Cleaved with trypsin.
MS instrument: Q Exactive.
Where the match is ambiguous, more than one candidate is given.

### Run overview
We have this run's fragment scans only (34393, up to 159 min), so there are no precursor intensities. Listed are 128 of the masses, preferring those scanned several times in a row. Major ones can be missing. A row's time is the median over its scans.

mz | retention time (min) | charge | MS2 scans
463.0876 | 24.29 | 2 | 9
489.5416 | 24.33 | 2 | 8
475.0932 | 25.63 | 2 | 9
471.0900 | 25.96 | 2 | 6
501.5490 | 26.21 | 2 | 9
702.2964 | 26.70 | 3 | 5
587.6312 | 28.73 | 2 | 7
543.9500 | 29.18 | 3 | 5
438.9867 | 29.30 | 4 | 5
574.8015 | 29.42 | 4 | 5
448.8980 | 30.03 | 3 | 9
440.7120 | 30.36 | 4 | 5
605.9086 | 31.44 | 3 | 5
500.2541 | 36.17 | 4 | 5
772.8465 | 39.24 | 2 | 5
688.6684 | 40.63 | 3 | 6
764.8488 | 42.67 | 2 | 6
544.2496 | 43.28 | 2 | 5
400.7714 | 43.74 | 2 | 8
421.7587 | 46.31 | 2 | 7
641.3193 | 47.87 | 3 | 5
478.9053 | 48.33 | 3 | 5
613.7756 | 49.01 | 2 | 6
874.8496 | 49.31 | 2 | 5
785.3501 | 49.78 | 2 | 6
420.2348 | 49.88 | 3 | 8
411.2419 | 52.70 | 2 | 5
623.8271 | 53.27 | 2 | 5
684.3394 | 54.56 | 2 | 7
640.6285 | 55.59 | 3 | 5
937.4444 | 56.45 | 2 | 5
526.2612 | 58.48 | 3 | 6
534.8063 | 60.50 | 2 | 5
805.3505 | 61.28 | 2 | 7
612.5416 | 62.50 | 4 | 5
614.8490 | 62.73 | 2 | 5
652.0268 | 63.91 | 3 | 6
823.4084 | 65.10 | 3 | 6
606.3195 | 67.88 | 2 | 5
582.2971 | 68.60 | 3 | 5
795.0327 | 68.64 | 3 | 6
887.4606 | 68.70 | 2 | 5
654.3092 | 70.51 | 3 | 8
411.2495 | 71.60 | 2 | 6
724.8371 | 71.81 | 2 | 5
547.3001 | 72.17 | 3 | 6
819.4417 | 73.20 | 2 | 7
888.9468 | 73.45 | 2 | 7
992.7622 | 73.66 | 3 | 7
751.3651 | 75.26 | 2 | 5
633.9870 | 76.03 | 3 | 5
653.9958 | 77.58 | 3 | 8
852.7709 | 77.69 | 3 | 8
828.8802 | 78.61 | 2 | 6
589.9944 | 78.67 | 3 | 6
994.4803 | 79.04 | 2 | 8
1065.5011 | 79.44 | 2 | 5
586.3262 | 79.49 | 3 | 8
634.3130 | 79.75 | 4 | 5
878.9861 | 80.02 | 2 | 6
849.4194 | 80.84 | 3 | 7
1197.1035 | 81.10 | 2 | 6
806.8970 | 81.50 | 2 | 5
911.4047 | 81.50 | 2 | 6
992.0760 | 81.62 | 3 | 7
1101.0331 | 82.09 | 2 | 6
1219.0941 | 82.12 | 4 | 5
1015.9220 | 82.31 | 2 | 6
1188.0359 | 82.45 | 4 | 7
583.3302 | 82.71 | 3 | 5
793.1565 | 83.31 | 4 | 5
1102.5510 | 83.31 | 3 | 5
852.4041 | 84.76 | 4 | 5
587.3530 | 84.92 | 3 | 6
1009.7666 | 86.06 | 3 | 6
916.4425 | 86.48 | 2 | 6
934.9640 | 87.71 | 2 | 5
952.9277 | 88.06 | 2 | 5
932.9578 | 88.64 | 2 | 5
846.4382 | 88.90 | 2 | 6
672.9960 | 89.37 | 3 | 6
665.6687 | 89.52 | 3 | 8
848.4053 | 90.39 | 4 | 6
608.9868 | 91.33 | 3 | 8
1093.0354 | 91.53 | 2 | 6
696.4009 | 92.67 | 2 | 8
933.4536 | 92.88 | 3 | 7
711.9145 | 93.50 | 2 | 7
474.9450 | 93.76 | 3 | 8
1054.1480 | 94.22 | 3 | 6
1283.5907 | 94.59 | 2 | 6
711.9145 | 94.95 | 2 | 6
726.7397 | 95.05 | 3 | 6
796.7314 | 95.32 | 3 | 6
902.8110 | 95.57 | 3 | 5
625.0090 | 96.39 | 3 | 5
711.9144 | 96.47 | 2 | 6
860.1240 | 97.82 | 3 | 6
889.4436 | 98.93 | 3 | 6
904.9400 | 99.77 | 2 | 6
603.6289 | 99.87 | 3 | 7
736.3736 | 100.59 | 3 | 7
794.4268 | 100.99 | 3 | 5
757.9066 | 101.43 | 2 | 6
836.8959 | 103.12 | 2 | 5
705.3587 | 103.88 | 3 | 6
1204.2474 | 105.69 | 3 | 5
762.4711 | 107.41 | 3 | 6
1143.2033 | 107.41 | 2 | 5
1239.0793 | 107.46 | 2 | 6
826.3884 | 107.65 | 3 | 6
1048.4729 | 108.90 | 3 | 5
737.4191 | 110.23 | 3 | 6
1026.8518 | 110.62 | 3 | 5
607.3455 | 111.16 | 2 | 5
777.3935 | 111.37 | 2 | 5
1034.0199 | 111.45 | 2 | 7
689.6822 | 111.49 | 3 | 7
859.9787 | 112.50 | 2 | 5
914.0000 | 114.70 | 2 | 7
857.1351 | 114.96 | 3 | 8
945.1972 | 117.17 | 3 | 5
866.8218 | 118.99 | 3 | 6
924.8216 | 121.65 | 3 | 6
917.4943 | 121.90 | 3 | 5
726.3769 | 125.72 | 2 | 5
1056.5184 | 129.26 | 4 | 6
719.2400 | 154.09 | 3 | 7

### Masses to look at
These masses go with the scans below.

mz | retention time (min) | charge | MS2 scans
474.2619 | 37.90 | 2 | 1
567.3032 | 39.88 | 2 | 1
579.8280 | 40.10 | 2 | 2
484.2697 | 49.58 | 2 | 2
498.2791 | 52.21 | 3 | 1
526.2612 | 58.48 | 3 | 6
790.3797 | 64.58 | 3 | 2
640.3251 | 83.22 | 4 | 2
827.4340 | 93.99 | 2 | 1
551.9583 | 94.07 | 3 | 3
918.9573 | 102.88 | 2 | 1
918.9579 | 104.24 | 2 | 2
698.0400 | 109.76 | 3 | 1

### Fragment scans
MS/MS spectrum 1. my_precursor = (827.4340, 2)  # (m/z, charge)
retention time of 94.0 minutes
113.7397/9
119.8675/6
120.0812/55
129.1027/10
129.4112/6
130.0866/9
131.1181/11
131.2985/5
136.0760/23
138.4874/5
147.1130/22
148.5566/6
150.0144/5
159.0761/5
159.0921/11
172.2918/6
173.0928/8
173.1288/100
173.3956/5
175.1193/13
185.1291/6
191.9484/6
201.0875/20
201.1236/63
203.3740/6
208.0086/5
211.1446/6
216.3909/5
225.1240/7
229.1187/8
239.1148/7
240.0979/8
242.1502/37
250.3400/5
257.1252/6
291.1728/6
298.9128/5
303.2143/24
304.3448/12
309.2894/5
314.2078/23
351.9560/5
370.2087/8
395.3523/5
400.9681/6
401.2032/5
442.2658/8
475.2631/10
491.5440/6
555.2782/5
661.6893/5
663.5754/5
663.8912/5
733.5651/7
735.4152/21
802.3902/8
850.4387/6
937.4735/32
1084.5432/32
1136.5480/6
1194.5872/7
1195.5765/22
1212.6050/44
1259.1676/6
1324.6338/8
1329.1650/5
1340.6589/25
Peak assignments:
* 147.1130 = y1 +K
* 303.2143 = y2 +R
* 475.2631 = y4 +GD
* 735.4152 = y6 +FL
* 850.4387 = y7 +D
* 937.4735 = y8 +S
* 1084.5432 = y9 +F
* 1212.6050 = y10 +Q
* 1340.6589 = y11 +Q
* 201.1236 = b2 +SI
* 314.2078 = b3 +L
* 442.2658 = b4 +Q
* 129.1027 = y1-H2O
* 130.0866 = y1-NH3
* 1194.5872 = y10-H2O
* 1195.5765 = y10-NH3
* 173.1288 = a2
* 242.1502 = internal LQ
* 257.1252 = internal QQ
* 370.2087 = internal LQQ
* 120.0812 = F immonium
Interpretation: SILQQFSDFLGDRK, very strong

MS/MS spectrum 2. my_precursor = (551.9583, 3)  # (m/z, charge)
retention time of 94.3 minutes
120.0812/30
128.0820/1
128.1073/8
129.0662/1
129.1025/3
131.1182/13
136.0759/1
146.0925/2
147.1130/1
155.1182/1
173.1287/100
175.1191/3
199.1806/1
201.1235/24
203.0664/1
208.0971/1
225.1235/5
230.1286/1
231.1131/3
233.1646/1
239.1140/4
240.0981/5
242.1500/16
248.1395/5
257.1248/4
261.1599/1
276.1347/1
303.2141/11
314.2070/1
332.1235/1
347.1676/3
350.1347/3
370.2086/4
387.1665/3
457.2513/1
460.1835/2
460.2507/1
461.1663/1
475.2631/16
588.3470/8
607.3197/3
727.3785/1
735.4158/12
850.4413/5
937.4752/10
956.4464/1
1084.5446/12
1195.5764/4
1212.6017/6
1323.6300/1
Same neutral mass as scan 1, at another charge and at about the same time. Shared peaks include that scan's y1, y2, y4, y6, y7, y8, y9 and y10.
Peak assignments:
* 147.1130 = y1 +K
* 303.2141 = y2 +R
* 475.2631 = y4 +GD
* 588.3470 = y5 +L
* 735.4158 = y6 +F
* 850.4413 = y7 +D
* 937.4752 = y8 +S
* 1084.5446 = y9 +F
* 1212.6017 = y10 +Q
* 727.3785 = y12²⁺ +LQ
* 201.1235 = b2 +SI
* 314.2070 = b3 +L
* 129.1025 = y1-H2O
* 457.2513 = y4-H2O
* 1195.5764 = y10-NH3
* 1323.6300 = y11-NH3
* 173.1287 = a2
* 203.0664 = internal SD
* 233.1646 = internal FL-CO
* 242.1500 = internal LQ
* 248.1395 = internal QF-CO
* 257.1248 = internal QQ
* 261.1599 = internal FL
* 276.1347 = internal QF
* 332.1235 = internal FSD-H2O
* 350.1347 = internal FSD
* 370.2086 = internal LQQ
* 120.0812 = F immonium
Interpretation: SILQQFSDFLGDRK, very strong

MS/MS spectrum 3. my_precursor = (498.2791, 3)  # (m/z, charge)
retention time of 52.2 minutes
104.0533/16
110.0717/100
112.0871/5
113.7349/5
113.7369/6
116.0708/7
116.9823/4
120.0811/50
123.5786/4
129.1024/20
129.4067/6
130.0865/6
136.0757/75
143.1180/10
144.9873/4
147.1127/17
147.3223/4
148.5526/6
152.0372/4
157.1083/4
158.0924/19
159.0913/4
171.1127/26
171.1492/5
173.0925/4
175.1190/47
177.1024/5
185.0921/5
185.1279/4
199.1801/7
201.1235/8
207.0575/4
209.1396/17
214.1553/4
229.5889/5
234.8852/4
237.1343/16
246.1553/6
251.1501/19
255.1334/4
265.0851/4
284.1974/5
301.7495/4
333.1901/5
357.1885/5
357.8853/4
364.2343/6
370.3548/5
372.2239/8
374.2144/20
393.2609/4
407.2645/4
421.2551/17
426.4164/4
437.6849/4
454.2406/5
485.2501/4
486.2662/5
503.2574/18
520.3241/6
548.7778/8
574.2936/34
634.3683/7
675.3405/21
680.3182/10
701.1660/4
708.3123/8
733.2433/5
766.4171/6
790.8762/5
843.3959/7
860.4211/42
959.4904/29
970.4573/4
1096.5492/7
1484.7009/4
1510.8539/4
Peak assignments:
* 175.1190 = y1 +R
* 246.1553 = y2 +A
* 374.2144 = y3 +Q
* 503.2574 = y4 +E
* 574.2936 = y5 +A
* 675.3405 = y6 +T
* 860.4211 = y8 +NA
* 959.4904 = y9 +V
* 1096.5492 = y10 +H
* 548.7778 = y10²⁺
* 171.1127 = b2 +LG
* 284.1974 = b3 +L
* 157.1083 = y1-H2O
* 158.0924 = y1-NH3
* 357.1885 = y3-NH3
* 485.2501 = y4-H2O
* 843.3959 = y8-NH3
* 143.1180 = a2
* 173.0925 = internal AT
* 209.1396 = internal HV-CO
* 237.1343 = internal HV
* 251.1501 = internal IH
* 364.2343 = internal LIH
* 421.2551 = internal GLIH
* 110.0717 = H immonium
* 112.0871 = R-NH3 immonium
Interpretation: LGLIHVNATAEQAR, very strong

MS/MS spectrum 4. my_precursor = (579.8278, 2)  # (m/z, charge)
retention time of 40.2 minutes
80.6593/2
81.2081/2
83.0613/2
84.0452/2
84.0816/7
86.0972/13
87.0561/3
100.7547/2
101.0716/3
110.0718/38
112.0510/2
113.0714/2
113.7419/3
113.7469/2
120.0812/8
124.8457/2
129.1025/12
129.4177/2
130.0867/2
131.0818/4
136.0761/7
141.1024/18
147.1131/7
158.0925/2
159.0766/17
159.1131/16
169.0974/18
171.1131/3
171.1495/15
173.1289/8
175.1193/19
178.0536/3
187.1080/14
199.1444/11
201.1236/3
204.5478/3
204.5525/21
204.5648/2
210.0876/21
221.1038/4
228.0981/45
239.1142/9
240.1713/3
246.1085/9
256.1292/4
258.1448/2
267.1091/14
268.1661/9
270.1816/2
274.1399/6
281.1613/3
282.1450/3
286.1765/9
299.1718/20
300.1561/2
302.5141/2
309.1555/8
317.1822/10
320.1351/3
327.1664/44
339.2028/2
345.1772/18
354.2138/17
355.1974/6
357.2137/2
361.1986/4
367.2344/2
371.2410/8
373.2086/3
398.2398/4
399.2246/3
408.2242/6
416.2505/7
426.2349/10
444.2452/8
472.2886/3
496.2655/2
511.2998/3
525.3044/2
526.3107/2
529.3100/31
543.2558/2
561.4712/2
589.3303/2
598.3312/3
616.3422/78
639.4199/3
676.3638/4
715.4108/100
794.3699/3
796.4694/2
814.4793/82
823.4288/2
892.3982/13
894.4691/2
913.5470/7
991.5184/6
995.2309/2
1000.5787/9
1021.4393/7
Peak assignments:
* 175.1193 = y1 +R
* 371.2410 = y3 +PV
* 472.2886 = y4 +T
* 529.3100 = y5 +G
* 616.3422 = y6 +S
* 715.4108 = y7 +V
* 814.4793 = y8 +V
* 913.5470 = y9 +V
* 1000.5787 = y10 +S
* 159.0766 = b2 +AS
* 246.1085 = b3 +S
* 345.1772 = b4 +V
* 444.2452 = b5 +V
* 158.0925 = y1-NH3
* 354.2138 = y3-NH3
* 511.2998 = y5-H2O
* 598.3312 = y6-H2O
* 796.4694 = y8-H2O
* 228.0981 = b3-H2O
* 327.1664 = b4-H2O
* 426.2349 = b5-H2O
* 525.3044 = b6-H2O
* 131.0818 = a2
* 317.1822 = a4
* 416.2505 = a5
* 159.1131 = internal SV-CO
* 169.0974 = internal SV-H2O
* 171.1495 = internal VV-CO
* 187.1080 = internal SV
* 199.1444 = internal VV
* 256.1292 = internal GTP
* 268.1661 = internal SVV-H2O
* 274.1399 = internal SSV
* 286.1765 = internal SVV
* 355.1974 = internal GTPV
* 373.2086 = internal SSVV
Interpretation: ASSVVVSGTPVR, very strong

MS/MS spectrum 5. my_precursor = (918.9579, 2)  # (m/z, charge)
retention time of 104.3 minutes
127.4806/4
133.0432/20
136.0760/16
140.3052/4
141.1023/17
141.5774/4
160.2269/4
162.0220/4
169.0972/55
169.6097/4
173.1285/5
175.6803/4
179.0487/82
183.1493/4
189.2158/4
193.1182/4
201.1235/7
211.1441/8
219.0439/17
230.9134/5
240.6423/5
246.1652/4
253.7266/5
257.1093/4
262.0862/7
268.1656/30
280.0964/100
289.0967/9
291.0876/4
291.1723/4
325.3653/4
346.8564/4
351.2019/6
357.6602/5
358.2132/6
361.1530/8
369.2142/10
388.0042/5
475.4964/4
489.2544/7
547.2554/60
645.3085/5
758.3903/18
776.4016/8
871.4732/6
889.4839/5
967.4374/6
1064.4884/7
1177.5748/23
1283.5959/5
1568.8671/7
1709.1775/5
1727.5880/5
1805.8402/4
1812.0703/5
Peak assignments:
* 179.0487 = y1 +C(cam)
* 280.0964 = y2 +T
* 547.2554 = y5 +PAV
* 211.1441 = b2 +IP
* 776.4016 = b7
* 889.4839 = b8 +L
* 1177.5748 = b10 +C(cam)Q
* 262.0862 = y2-H2O
* 361.1530 = y3-H2O
* 758.3903 = b7-H2O
* 871.4732 = b8-H2O
* 183.1493 = a2
* 141.1023 = internal PA-CO
* 169.0972 = internal PA
* 173.1285 = internal SL-CO
* 201.1235 = internal SL
* 268.1656 = internal PAV
* 289.0967 = internal C(cam)Q
* 358.2132 = internal PIF
* 369.2142 = internal PAVT
* 489.2544 = internal PIFM
* 133.0432 = C(cam) immonium
Interpretation: IPIFMSSLC(cam)QLPAVTC(cam), strong

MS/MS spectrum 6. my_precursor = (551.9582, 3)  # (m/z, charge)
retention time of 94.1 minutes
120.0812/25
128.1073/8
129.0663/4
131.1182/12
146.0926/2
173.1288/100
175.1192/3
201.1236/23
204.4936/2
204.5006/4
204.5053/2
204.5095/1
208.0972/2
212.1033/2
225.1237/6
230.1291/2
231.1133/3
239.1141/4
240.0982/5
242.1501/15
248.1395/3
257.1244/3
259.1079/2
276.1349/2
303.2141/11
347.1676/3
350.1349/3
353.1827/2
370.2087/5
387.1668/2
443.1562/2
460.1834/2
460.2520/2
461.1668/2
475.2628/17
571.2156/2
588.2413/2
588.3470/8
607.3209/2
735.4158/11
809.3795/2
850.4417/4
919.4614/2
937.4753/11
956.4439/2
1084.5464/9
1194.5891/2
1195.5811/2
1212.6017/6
The same precursor as scan 2 and at about the same time. The peaks in common include scan 2's y2, y4, y5, y6, y7, y8, y9 and y10.
Peak assignments:
* 303.2141 = y2 +RK
* 475.2628 = y4 +GD
* 588.3470 = y5 +L
* 735.4158 = y6 +F
* 850.4417 = y7 +D
* 937.4753 = y8 +S
* 1084.5464 = y9 +F
* 1212.6017 = y10 +Q
* 201.1236 = b2 +SI
* 919.4614 = b8
* 1194.5891 = y10-H2O
* 1195.5811 = y10-NH3
* 173.1288 = a2
* 242.1501 = internal LQ
* 248.1395 = internal QF-CO
* 257.1244 = internal QQ
* 276.1349 = internal QF
* 350.1349 = internal FSD
* 370.2087 = internal LQQ
* 120.0812 = F immonium
Interpretation: SILQQFSDFLGDRK, very strong

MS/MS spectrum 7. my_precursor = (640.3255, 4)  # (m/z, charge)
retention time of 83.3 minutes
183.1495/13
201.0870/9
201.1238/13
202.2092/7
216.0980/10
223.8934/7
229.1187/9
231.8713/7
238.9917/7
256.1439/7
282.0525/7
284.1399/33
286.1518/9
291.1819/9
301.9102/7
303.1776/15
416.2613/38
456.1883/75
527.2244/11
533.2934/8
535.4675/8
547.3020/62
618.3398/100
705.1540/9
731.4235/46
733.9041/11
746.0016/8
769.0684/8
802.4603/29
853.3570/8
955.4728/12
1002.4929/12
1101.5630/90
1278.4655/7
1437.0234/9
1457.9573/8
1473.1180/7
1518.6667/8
Peak assignments:
* 303.1776 = y2 +QR
* 416.2613 = y3 +L
* 547.3020 = y4 +M
* 618.3398 = y5 +A
* 731.4235 = y6 +L
* 802.4603 = y7 +A
* 284.1399 = b5²⁺
* 1002.4929 = b9
* 1101.5630 = b10 +V
* 286.1518 = y2-NH3
* 201.0870 = internal AE
* 456.1883 = internal PWGD
* 527.2244 = internal PWGDA
Interpretation: IGVC(cam)HGHQIVPWGDAEALAMLQR, strong

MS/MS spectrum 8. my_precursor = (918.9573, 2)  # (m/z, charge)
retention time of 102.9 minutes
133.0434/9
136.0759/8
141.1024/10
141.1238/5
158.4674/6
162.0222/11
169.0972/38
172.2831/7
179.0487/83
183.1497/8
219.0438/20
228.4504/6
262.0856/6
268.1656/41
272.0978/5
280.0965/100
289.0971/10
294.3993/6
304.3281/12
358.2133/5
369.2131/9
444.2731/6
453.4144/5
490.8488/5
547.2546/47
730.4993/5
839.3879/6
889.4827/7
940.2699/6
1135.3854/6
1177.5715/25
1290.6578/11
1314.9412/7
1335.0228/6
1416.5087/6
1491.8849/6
The same precursor as scan 5. Recurring here: that scan's b8, b10, y1, y2 and y5.
Peak assignments:
* 179.0487 = y1 +C(cam)
* 280.0965 = y2 +T
* 547.2546 = y5 +PAV
* 889.4827 = b8
* 1177.5715 = b10 +C(cam)Q
* 1290.6578 = b11 +L
* 262.0856 = y2-H2O
* 183.1497 = a2
* 141.1024 = internal PA-CO
* 169.0972 = internal PA
* 268.1656 = internal PAV
* 289.0971 = internal C(cam)Q
* 358.2133 = internal PIF
* 369.2131 = internal PAVT
* 133.0434 = C(cam) immonium
Interpretation: IPIFMSSLC(cam)QLPAVTC(cam), strong

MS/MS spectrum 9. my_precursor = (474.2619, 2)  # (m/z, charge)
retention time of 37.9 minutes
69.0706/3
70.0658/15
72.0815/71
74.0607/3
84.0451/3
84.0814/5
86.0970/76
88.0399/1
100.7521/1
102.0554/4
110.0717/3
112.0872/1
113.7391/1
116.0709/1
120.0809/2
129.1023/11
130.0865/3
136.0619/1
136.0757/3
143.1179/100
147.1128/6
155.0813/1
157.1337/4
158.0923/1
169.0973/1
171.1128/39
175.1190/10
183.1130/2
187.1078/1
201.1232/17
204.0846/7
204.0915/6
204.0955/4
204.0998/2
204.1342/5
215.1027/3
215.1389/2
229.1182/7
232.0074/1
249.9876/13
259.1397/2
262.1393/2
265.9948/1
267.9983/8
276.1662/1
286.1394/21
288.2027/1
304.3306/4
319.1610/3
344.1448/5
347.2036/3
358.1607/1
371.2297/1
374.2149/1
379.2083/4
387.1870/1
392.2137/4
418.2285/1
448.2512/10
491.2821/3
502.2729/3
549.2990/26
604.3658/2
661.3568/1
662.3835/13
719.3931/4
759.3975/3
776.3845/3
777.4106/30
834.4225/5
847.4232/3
Peak assignments:
* 175.1190 = y1 +R
* 276.1662 = y2 +T
* 347.2036 = y3 +A
* 448.2512 = y4 +T
* 549.2990 = y5 +T
* 662.3835 = y6 +L
* 777.4106 = y7 +D
* 171.1128 = b2 +AV
* 286.1394 = b3 +D
* 158.0923 = y1-NH3
* 259.1397 = y2-NH3
* 759.3975 = y7-H2O
* 143.1179 = a2
* 187.1078 = internal VD-CO
* 201.1232 = internal DL-CO
* 215.1027 = internal VD
* 215.1389 = internal LT
* 229.1182 = internal DL
* 72.0815 = V immonium
* 74.0607 = T immonium
* 86.0970 = L/I immonium
* 88.0399 = D immonium
* 112.0872 = R-NH3 immonium
Interpretation: AVDLTTATR, very strong

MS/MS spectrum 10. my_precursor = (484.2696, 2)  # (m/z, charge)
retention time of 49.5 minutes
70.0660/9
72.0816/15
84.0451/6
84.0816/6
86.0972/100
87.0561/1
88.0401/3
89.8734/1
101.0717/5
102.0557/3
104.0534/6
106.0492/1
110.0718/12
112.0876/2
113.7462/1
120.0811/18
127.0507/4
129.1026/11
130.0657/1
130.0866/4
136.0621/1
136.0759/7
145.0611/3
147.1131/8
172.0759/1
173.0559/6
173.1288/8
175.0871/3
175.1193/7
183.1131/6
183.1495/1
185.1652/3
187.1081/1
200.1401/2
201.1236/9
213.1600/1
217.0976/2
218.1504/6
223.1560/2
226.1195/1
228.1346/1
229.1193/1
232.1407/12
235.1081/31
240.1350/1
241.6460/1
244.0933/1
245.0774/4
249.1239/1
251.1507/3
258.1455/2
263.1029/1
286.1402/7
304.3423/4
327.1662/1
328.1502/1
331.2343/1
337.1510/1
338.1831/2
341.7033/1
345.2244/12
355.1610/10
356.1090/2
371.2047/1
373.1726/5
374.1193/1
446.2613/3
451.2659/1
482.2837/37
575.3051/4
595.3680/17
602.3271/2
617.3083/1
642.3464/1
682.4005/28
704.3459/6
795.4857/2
Peak assignments:
* 175.1193 = y1 +R
* 232.1407 = y2 +G
* 345.2244 = y3 +I
* 482.2837 = y4 +H
* 241.6460 = y4²⁺
* 595.3680 = y5 +I
* 682.4005 = y6 +S
* 341.7033 = y6²⁺
* 795.4857 = y7 +L
* 173.0559 = b2 +GD
* 286.1402 = b3 +L
* 373.1726 = b4 +S
* 355.1610 = b4-H2O
* 145.0611 = a2
* 258.1455 = a3
* 173.1288 = internal LS-CO
* 183.1131 = internal LS-H2O
* 201.1236 = internal LS
* 223.1560 = internal IH-CO
* 229.1193 = internal DL
* 251.1507 = internal IH
* 338.1831 = internal SIH
* 451.2659 = internal LSIH
* 86.0972 = L/I immonium
* 88.0401 = D immonium
* 110.0718 = H immonium
* 112.0876 = R-NH3 immonium
Interpretation: GDLSIHIGR, very strong

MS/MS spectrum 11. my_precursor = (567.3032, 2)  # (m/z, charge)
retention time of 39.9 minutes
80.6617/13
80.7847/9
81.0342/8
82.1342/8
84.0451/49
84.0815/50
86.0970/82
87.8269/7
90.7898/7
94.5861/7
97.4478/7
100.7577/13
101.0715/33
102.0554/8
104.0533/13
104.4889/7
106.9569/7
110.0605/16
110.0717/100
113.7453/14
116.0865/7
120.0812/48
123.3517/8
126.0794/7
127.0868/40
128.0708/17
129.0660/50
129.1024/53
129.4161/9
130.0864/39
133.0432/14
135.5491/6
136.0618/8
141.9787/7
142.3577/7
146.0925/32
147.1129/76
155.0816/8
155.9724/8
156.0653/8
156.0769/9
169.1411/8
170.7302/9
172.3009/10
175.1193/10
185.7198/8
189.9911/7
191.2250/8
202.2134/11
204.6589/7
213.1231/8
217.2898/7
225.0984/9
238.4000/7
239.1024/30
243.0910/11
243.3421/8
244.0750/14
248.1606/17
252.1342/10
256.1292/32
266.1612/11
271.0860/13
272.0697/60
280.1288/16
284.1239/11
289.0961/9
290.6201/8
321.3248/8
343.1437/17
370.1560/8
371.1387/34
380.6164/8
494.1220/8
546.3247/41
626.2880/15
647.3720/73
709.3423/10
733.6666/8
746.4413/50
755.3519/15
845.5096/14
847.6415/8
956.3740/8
Peak assignments:
* 147.1129 = y1 +K
* 248.1606 = y2 +T
* 546.3247 = y6
* 647.3720 = y7 +T
* 746.4413 = y8 +V
* 845.5096 = y9 +V
* 289.0961 = b2 +QC(cam)
* 129.1024 = y1-H2O
* 130.0864 = y1-NH3
* 271.0860 = b2-H2O
* 272.0697 = b2-NH3
* 370.1560 = b3-H2O
* 371.1387 = b3-NH3
* 755.3519 = b8-H2O
* 101.0715 = a1
* 84.0451 = Q-NH3 immonium
* 84.0815 = K-NH3 immonium
* 86.0970 = L/I immonium
* 133.0432 = C(cam) immonium
Interpretation: QC(cam)VVTGGALTK, very strong

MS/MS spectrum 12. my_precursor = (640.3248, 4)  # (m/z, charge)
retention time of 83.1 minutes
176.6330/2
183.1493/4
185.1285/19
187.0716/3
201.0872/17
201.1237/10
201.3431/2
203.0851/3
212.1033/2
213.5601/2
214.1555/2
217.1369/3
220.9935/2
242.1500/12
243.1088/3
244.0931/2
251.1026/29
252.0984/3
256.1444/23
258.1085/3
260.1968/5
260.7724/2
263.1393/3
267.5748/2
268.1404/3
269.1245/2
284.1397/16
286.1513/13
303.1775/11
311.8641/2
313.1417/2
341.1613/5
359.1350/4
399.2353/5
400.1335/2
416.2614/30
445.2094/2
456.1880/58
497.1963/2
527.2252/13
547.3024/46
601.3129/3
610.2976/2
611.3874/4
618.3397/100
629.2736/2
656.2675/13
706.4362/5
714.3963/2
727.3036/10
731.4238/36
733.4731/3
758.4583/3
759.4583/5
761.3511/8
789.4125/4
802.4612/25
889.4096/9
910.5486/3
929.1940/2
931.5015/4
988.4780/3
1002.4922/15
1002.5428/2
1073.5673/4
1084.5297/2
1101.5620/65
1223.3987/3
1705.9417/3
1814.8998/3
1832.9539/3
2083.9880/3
Same precursor as scan 7 and at about the same time. Recurring here: scan 7's b9, b10, y2, y3, y4, y5, y6 and y7.
Peak assignments:
* 303.1775 = y2 +QR
* 416.2614 = y3 +L
* 547.3024 = y4 +M
* 618.3397 = y5 +A
* 731.4238 = y6 +L
* 802.4612 = y7 +A
* 931.5015 = y8 +E
* 1002.5428 = y9 +A
* 284.1397 = b5²⁺
* 761.3511 = b7 +GH
* 889.4096 = b8 +Q
* 445.2094 = b8²⁺
* 1002.4922 = b9 +I
* 1101.5620 = b10 +V
* 286.1513 = y2-NH3
* 399.2353 = y3-NH3
* 601.3129 = y5-NH3
* 714.3963 = y6-NH3
* 1084.5297 = b10-NH3
* 1073.5673 = a10
* 185.1285 = internal AL
* 187.0716 = internal DA
* 201.0872 = internal AE
* 203.0851 = internal AM
* 214.1555 = internal QI-CO
* 242.1500 = internal QI
* 244.0931 = internal GDA
* 341.1613 = internal PWG
* 359.1350 = internal WGD
* 456.1880 = internal PWGD
* 527.2252 = internal PWGDA
* 656.2675 = internal PWGDAE
Interpretation: IGVC(cam)HGHQIVPWGDAEALAMLQR, very strong

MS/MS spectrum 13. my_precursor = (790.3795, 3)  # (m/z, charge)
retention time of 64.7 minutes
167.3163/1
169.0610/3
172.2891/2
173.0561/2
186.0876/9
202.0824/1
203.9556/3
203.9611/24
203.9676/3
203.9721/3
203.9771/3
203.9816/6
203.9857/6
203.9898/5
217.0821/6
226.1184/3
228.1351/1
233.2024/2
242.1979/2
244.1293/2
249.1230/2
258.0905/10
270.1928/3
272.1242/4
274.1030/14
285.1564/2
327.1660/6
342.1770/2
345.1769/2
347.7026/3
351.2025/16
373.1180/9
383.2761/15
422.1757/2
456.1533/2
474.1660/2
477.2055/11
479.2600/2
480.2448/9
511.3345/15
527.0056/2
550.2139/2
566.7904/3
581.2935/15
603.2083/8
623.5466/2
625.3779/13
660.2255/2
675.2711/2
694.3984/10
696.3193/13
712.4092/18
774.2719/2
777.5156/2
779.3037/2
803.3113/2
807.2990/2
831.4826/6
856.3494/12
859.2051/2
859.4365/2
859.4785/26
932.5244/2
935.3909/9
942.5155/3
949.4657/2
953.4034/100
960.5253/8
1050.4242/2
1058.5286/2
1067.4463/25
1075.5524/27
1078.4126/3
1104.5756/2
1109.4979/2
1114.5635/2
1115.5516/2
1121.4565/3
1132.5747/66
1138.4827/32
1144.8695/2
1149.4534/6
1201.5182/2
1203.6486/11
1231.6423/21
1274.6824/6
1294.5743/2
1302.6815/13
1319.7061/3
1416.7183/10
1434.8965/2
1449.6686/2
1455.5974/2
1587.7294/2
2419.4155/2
Peak assignments:
* 351.2025 = y3 +GFK
* 480.2448 = y4 +E
* 581.2935 = y5 +T
* 696.3193 = y6 +D
* 856.3494 = y7 +C(cam)
* 953.4034 = y8 +P
* 477.2055 = y8²⁺
* 1067.4463 = y9 +N
* 1138.4827 = y10 +A
* 1294.5743 = y12 +GV
* 270.1928 = b2 +RI
* 383.2761 = b3 +L
* 511.3345 = b4 +Q
* 625.3779 = b5 +N
* 712.4092 = b6 +S
* 859.4785 = b7 +F
* 960.5253 = b8 +T
* 1075.5524 = b9 +D
* 1132.5747 = b10 +G
* 566.7904 = b10²⁺
* 1231.6423 = b11 +V
* 1302.6815 = b12 +A
* 1416.7183 = b13 +N
* 935.3909 = y8-H2O
* 1050.4242 = y9-NH3
* 1121.4565 = y10-NH3
* 694.3984 = b6-H2O
* 347.7026 = b6-H2O²⁺
* 942.5155 = b8-H2O
* 1058.5286 = b9-NH3
* 1114.5635 = b10-H2O
* 1115.5516 = b10-NH3
* 242.1979 = a2
* 831.4826 = a7
* 932.5244 = a8
* 1104.5756 = a10
* 1203.6486 = a11
* 1274.6824 = a12
* 173.0561 = internal DG
* 186.0876 = internal AN
* 202.0824 = internal NS
* 217.0821 = internal TD
* 228.1351 = internal GVA
* 249.1230 = internal FT
* 258.0905 = internal PC(cam)
* 272.1242 = internal DGV
* 274.1030 = internal TDG
* 285.1564 = internal VAN
* 342.1770 = internal GVAN
* 373.1180 = internal PC(cam)D
* 474.1660 = internal PC(cam)DT
* 603.2083 = internal PC(cam)DTE
* 660.2255 = internal PC(cam)DTEG
Interpretation: RILQNSFTDGVANPC(cam)DTEGFK, very strong

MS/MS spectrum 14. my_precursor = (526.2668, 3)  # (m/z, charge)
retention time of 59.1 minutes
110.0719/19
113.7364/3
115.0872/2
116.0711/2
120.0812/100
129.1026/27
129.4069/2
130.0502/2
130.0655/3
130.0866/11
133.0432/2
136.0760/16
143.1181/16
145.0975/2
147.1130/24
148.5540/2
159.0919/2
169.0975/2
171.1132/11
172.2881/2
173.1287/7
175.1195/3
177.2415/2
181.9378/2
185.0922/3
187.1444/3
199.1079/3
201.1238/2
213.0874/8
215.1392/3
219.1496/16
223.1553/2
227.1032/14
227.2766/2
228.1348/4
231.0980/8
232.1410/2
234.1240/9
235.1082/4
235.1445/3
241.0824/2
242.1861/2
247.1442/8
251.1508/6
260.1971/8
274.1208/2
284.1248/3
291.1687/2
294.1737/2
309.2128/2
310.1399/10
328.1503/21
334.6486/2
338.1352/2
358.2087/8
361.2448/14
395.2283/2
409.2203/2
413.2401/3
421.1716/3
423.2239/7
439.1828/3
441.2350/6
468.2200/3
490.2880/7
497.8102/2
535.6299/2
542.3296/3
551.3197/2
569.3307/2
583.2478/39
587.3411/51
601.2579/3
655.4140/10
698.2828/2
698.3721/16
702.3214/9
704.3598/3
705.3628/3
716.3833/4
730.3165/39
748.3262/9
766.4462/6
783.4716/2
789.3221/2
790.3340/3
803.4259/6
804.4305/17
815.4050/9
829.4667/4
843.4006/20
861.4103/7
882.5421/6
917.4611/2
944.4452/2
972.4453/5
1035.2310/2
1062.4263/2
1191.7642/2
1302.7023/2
Peak assignments:
* 147.1130 = y1 +K
* 260.1971 = y2 +I
* 361.2448 = y3 +T
* 490.2880 = y4 +E
* 587.3411 = y5 +P
* 294.1737 = y5²⁺
* 716.3833 = y6 +E
* 829.4667 = y7 +L
* 601.2579 = b5
* 748.3262 = b6 +F
* 861.4103 = b7 +L
* 129.1026 = y1-H2O
* 130.0866 = y1-NH3
* 242.1861 = y2-H2O
* 569.3307 = y5-H2O
* 698.3721 = y6-H2O
* 241.0824 = b2-H2O
* 468.2200 = b4-H2O
* 235.1082 = b4-NH3²⁺
* 583.2478 = b5-H2O
* 730.3165 = b6-H2O
* 843.4006 = b7-H2O
* 972.4453 = b8-H2O
* 231.0980 = a2
* 187.1444 = internal TI-CO
* 199.1079 = internal EP-CO
* 215.1392 = internal TI
* 227.1032 = internal EP
* 310.1399 = internal PET-H2O
* 328.1503 = internal PET
* 441.2350 = internal PETI
* 120.0812 = F immonium
Interpretation: EEARDFLEPETIK, very strong

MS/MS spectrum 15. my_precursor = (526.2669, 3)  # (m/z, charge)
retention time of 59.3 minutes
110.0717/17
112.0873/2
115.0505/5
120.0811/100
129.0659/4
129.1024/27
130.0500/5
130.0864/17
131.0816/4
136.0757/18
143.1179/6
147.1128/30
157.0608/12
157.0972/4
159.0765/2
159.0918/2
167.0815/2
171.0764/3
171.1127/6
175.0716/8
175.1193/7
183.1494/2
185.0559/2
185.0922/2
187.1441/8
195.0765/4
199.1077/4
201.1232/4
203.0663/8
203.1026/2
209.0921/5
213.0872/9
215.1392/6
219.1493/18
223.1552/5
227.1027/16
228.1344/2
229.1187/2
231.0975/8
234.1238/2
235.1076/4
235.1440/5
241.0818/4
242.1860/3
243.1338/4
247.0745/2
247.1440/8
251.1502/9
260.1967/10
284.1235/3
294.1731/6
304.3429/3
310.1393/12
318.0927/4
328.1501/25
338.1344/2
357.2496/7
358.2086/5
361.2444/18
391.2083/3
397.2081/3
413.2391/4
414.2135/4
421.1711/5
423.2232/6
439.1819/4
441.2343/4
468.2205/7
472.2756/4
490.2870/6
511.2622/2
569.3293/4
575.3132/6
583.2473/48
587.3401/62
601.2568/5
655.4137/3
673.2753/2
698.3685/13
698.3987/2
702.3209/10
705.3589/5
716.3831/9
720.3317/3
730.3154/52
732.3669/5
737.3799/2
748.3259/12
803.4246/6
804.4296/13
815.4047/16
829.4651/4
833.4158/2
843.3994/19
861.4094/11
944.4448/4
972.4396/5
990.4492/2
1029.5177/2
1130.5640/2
The same precursor as scan 14 and at about the same time. The peaks in common include that scan's y1, y2, y3, y4, y5, y5²⁺, y6 and y7.
Peak assignments:
* 147.1128 = y1 +K
* 260.1967 = y2 +I
* 361.2444 = y3 +T
* 490.2870 = y4 +E
* 587.3401 = y5 +P
* 294.1731 = y5²⁺
* 716.3831 = y6 +E
* 829.4651 = y7 +L
* 601.2568 = b5
* 748.3259 = b6 +F
* 861.4094 = b7 +L
* 990.4492 = b8 +E
* 129.1024 = y1-H2O
* 130.0864 = y1-NH3
* 242.1860 = y2-H2O
* 472.2756 = y4-H2O
* 569.3293 = y5-H2O
* 698.3685 = y6-H2O
* 241.0818 = b2-H2O
* 468.2205 = b4-H2O
* 235.1076 = b4-NH3²⁺
* 583.2473 = b5-H2O
* 730.3154 = b6-H2O
* 843.3994 = b7-H2O
* 972.4396 = b8-H2O
* 231.0975 = a2
* 720.3317 = a6
* 833.4158 = a7
* 187.1441 = internal TI-CO
* 199.1077 = internal EP-CO
* 209.0921 = internal EP-H2O
* 215.1392 = internal TI
* 227.1027 = internal EP
* 243.1338 = internal LE
* 310.1393 = internal PET-H2O
* 328.1501 = internal PET
* 441.2343 = internal PETI
* 112.0873 = R-NH3 immonium
* 120.0811 = F immonium
Interpretation: EEARDFLEPETIK, very strong
Another precursor seems to contribute: SDDMTMEQHFPLK [z=3] - b2 203.0663, b3 318.0927, y3 357.2496, y8 1029.5177, y9 1130.5640

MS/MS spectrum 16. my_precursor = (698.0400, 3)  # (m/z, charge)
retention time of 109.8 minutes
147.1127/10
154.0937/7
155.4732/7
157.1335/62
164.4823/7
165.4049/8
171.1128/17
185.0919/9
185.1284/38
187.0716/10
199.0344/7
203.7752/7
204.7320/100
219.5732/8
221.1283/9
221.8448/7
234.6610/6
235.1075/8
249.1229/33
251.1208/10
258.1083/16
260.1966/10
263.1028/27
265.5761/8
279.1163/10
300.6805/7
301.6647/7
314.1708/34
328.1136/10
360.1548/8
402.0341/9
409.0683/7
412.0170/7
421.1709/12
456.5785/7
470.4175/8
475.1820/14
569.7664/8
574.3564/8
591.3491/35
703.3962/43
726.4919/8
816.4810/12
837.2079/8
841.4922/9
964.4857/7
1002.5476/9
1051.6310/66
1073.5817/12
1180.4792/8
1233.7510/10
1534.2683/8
Peak assignments:
* 147.1127 = y1 +K
* 260.1966 = y2 +L
* 574.3564 = y5 +NSL
* 703.3962 = y6 +E
* 816.4810 = y7 +I
* 1002.5476 = y9 +DA
* 1073.5817 = y10 +A
* 185.1284 = b2 +AL
* 314.1708 = b3 +E
* 157.1335 = a2
* 258.1083 = internal AAD
* 421.1709 = internal YEQ
Interpretation: ALEIYEQVAADAIENSLLK via the M+2 peak, very strong

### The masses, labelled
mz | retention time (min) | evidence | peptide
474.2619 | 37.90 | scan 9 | AVDLTTATR
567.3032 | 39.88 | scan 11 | QC(cam)VVTGGALTK
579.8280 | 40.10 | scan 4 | ASSVVVSGTPVR
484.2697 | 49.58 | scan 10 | GDLSIHIGR
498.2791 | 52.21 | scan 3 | LGLIHVNATAEQAR
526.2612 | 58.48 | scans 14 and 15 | EEARDFLEPETIK
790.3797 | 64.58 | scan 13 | RILQNSFTDGVANPC(cam)DTEGFK
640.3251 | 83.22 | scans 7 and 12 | IGVC(cam)HGHQIVPWGDAEALAMLQR
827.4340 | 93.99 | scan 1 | SILQQFSDFLGDRK
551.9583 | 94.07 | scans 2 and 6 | SILQQFSDFLGDRK
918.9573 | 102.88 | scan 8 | IPIFMSSLC(cam)QLPAVTC(cam)
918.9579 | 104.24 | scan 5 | IPIFMSSLC(cam)QLPAVTC(cam)
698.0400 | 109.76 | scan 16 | ALEIYEQVAADAIENSLLK via the M+2 peak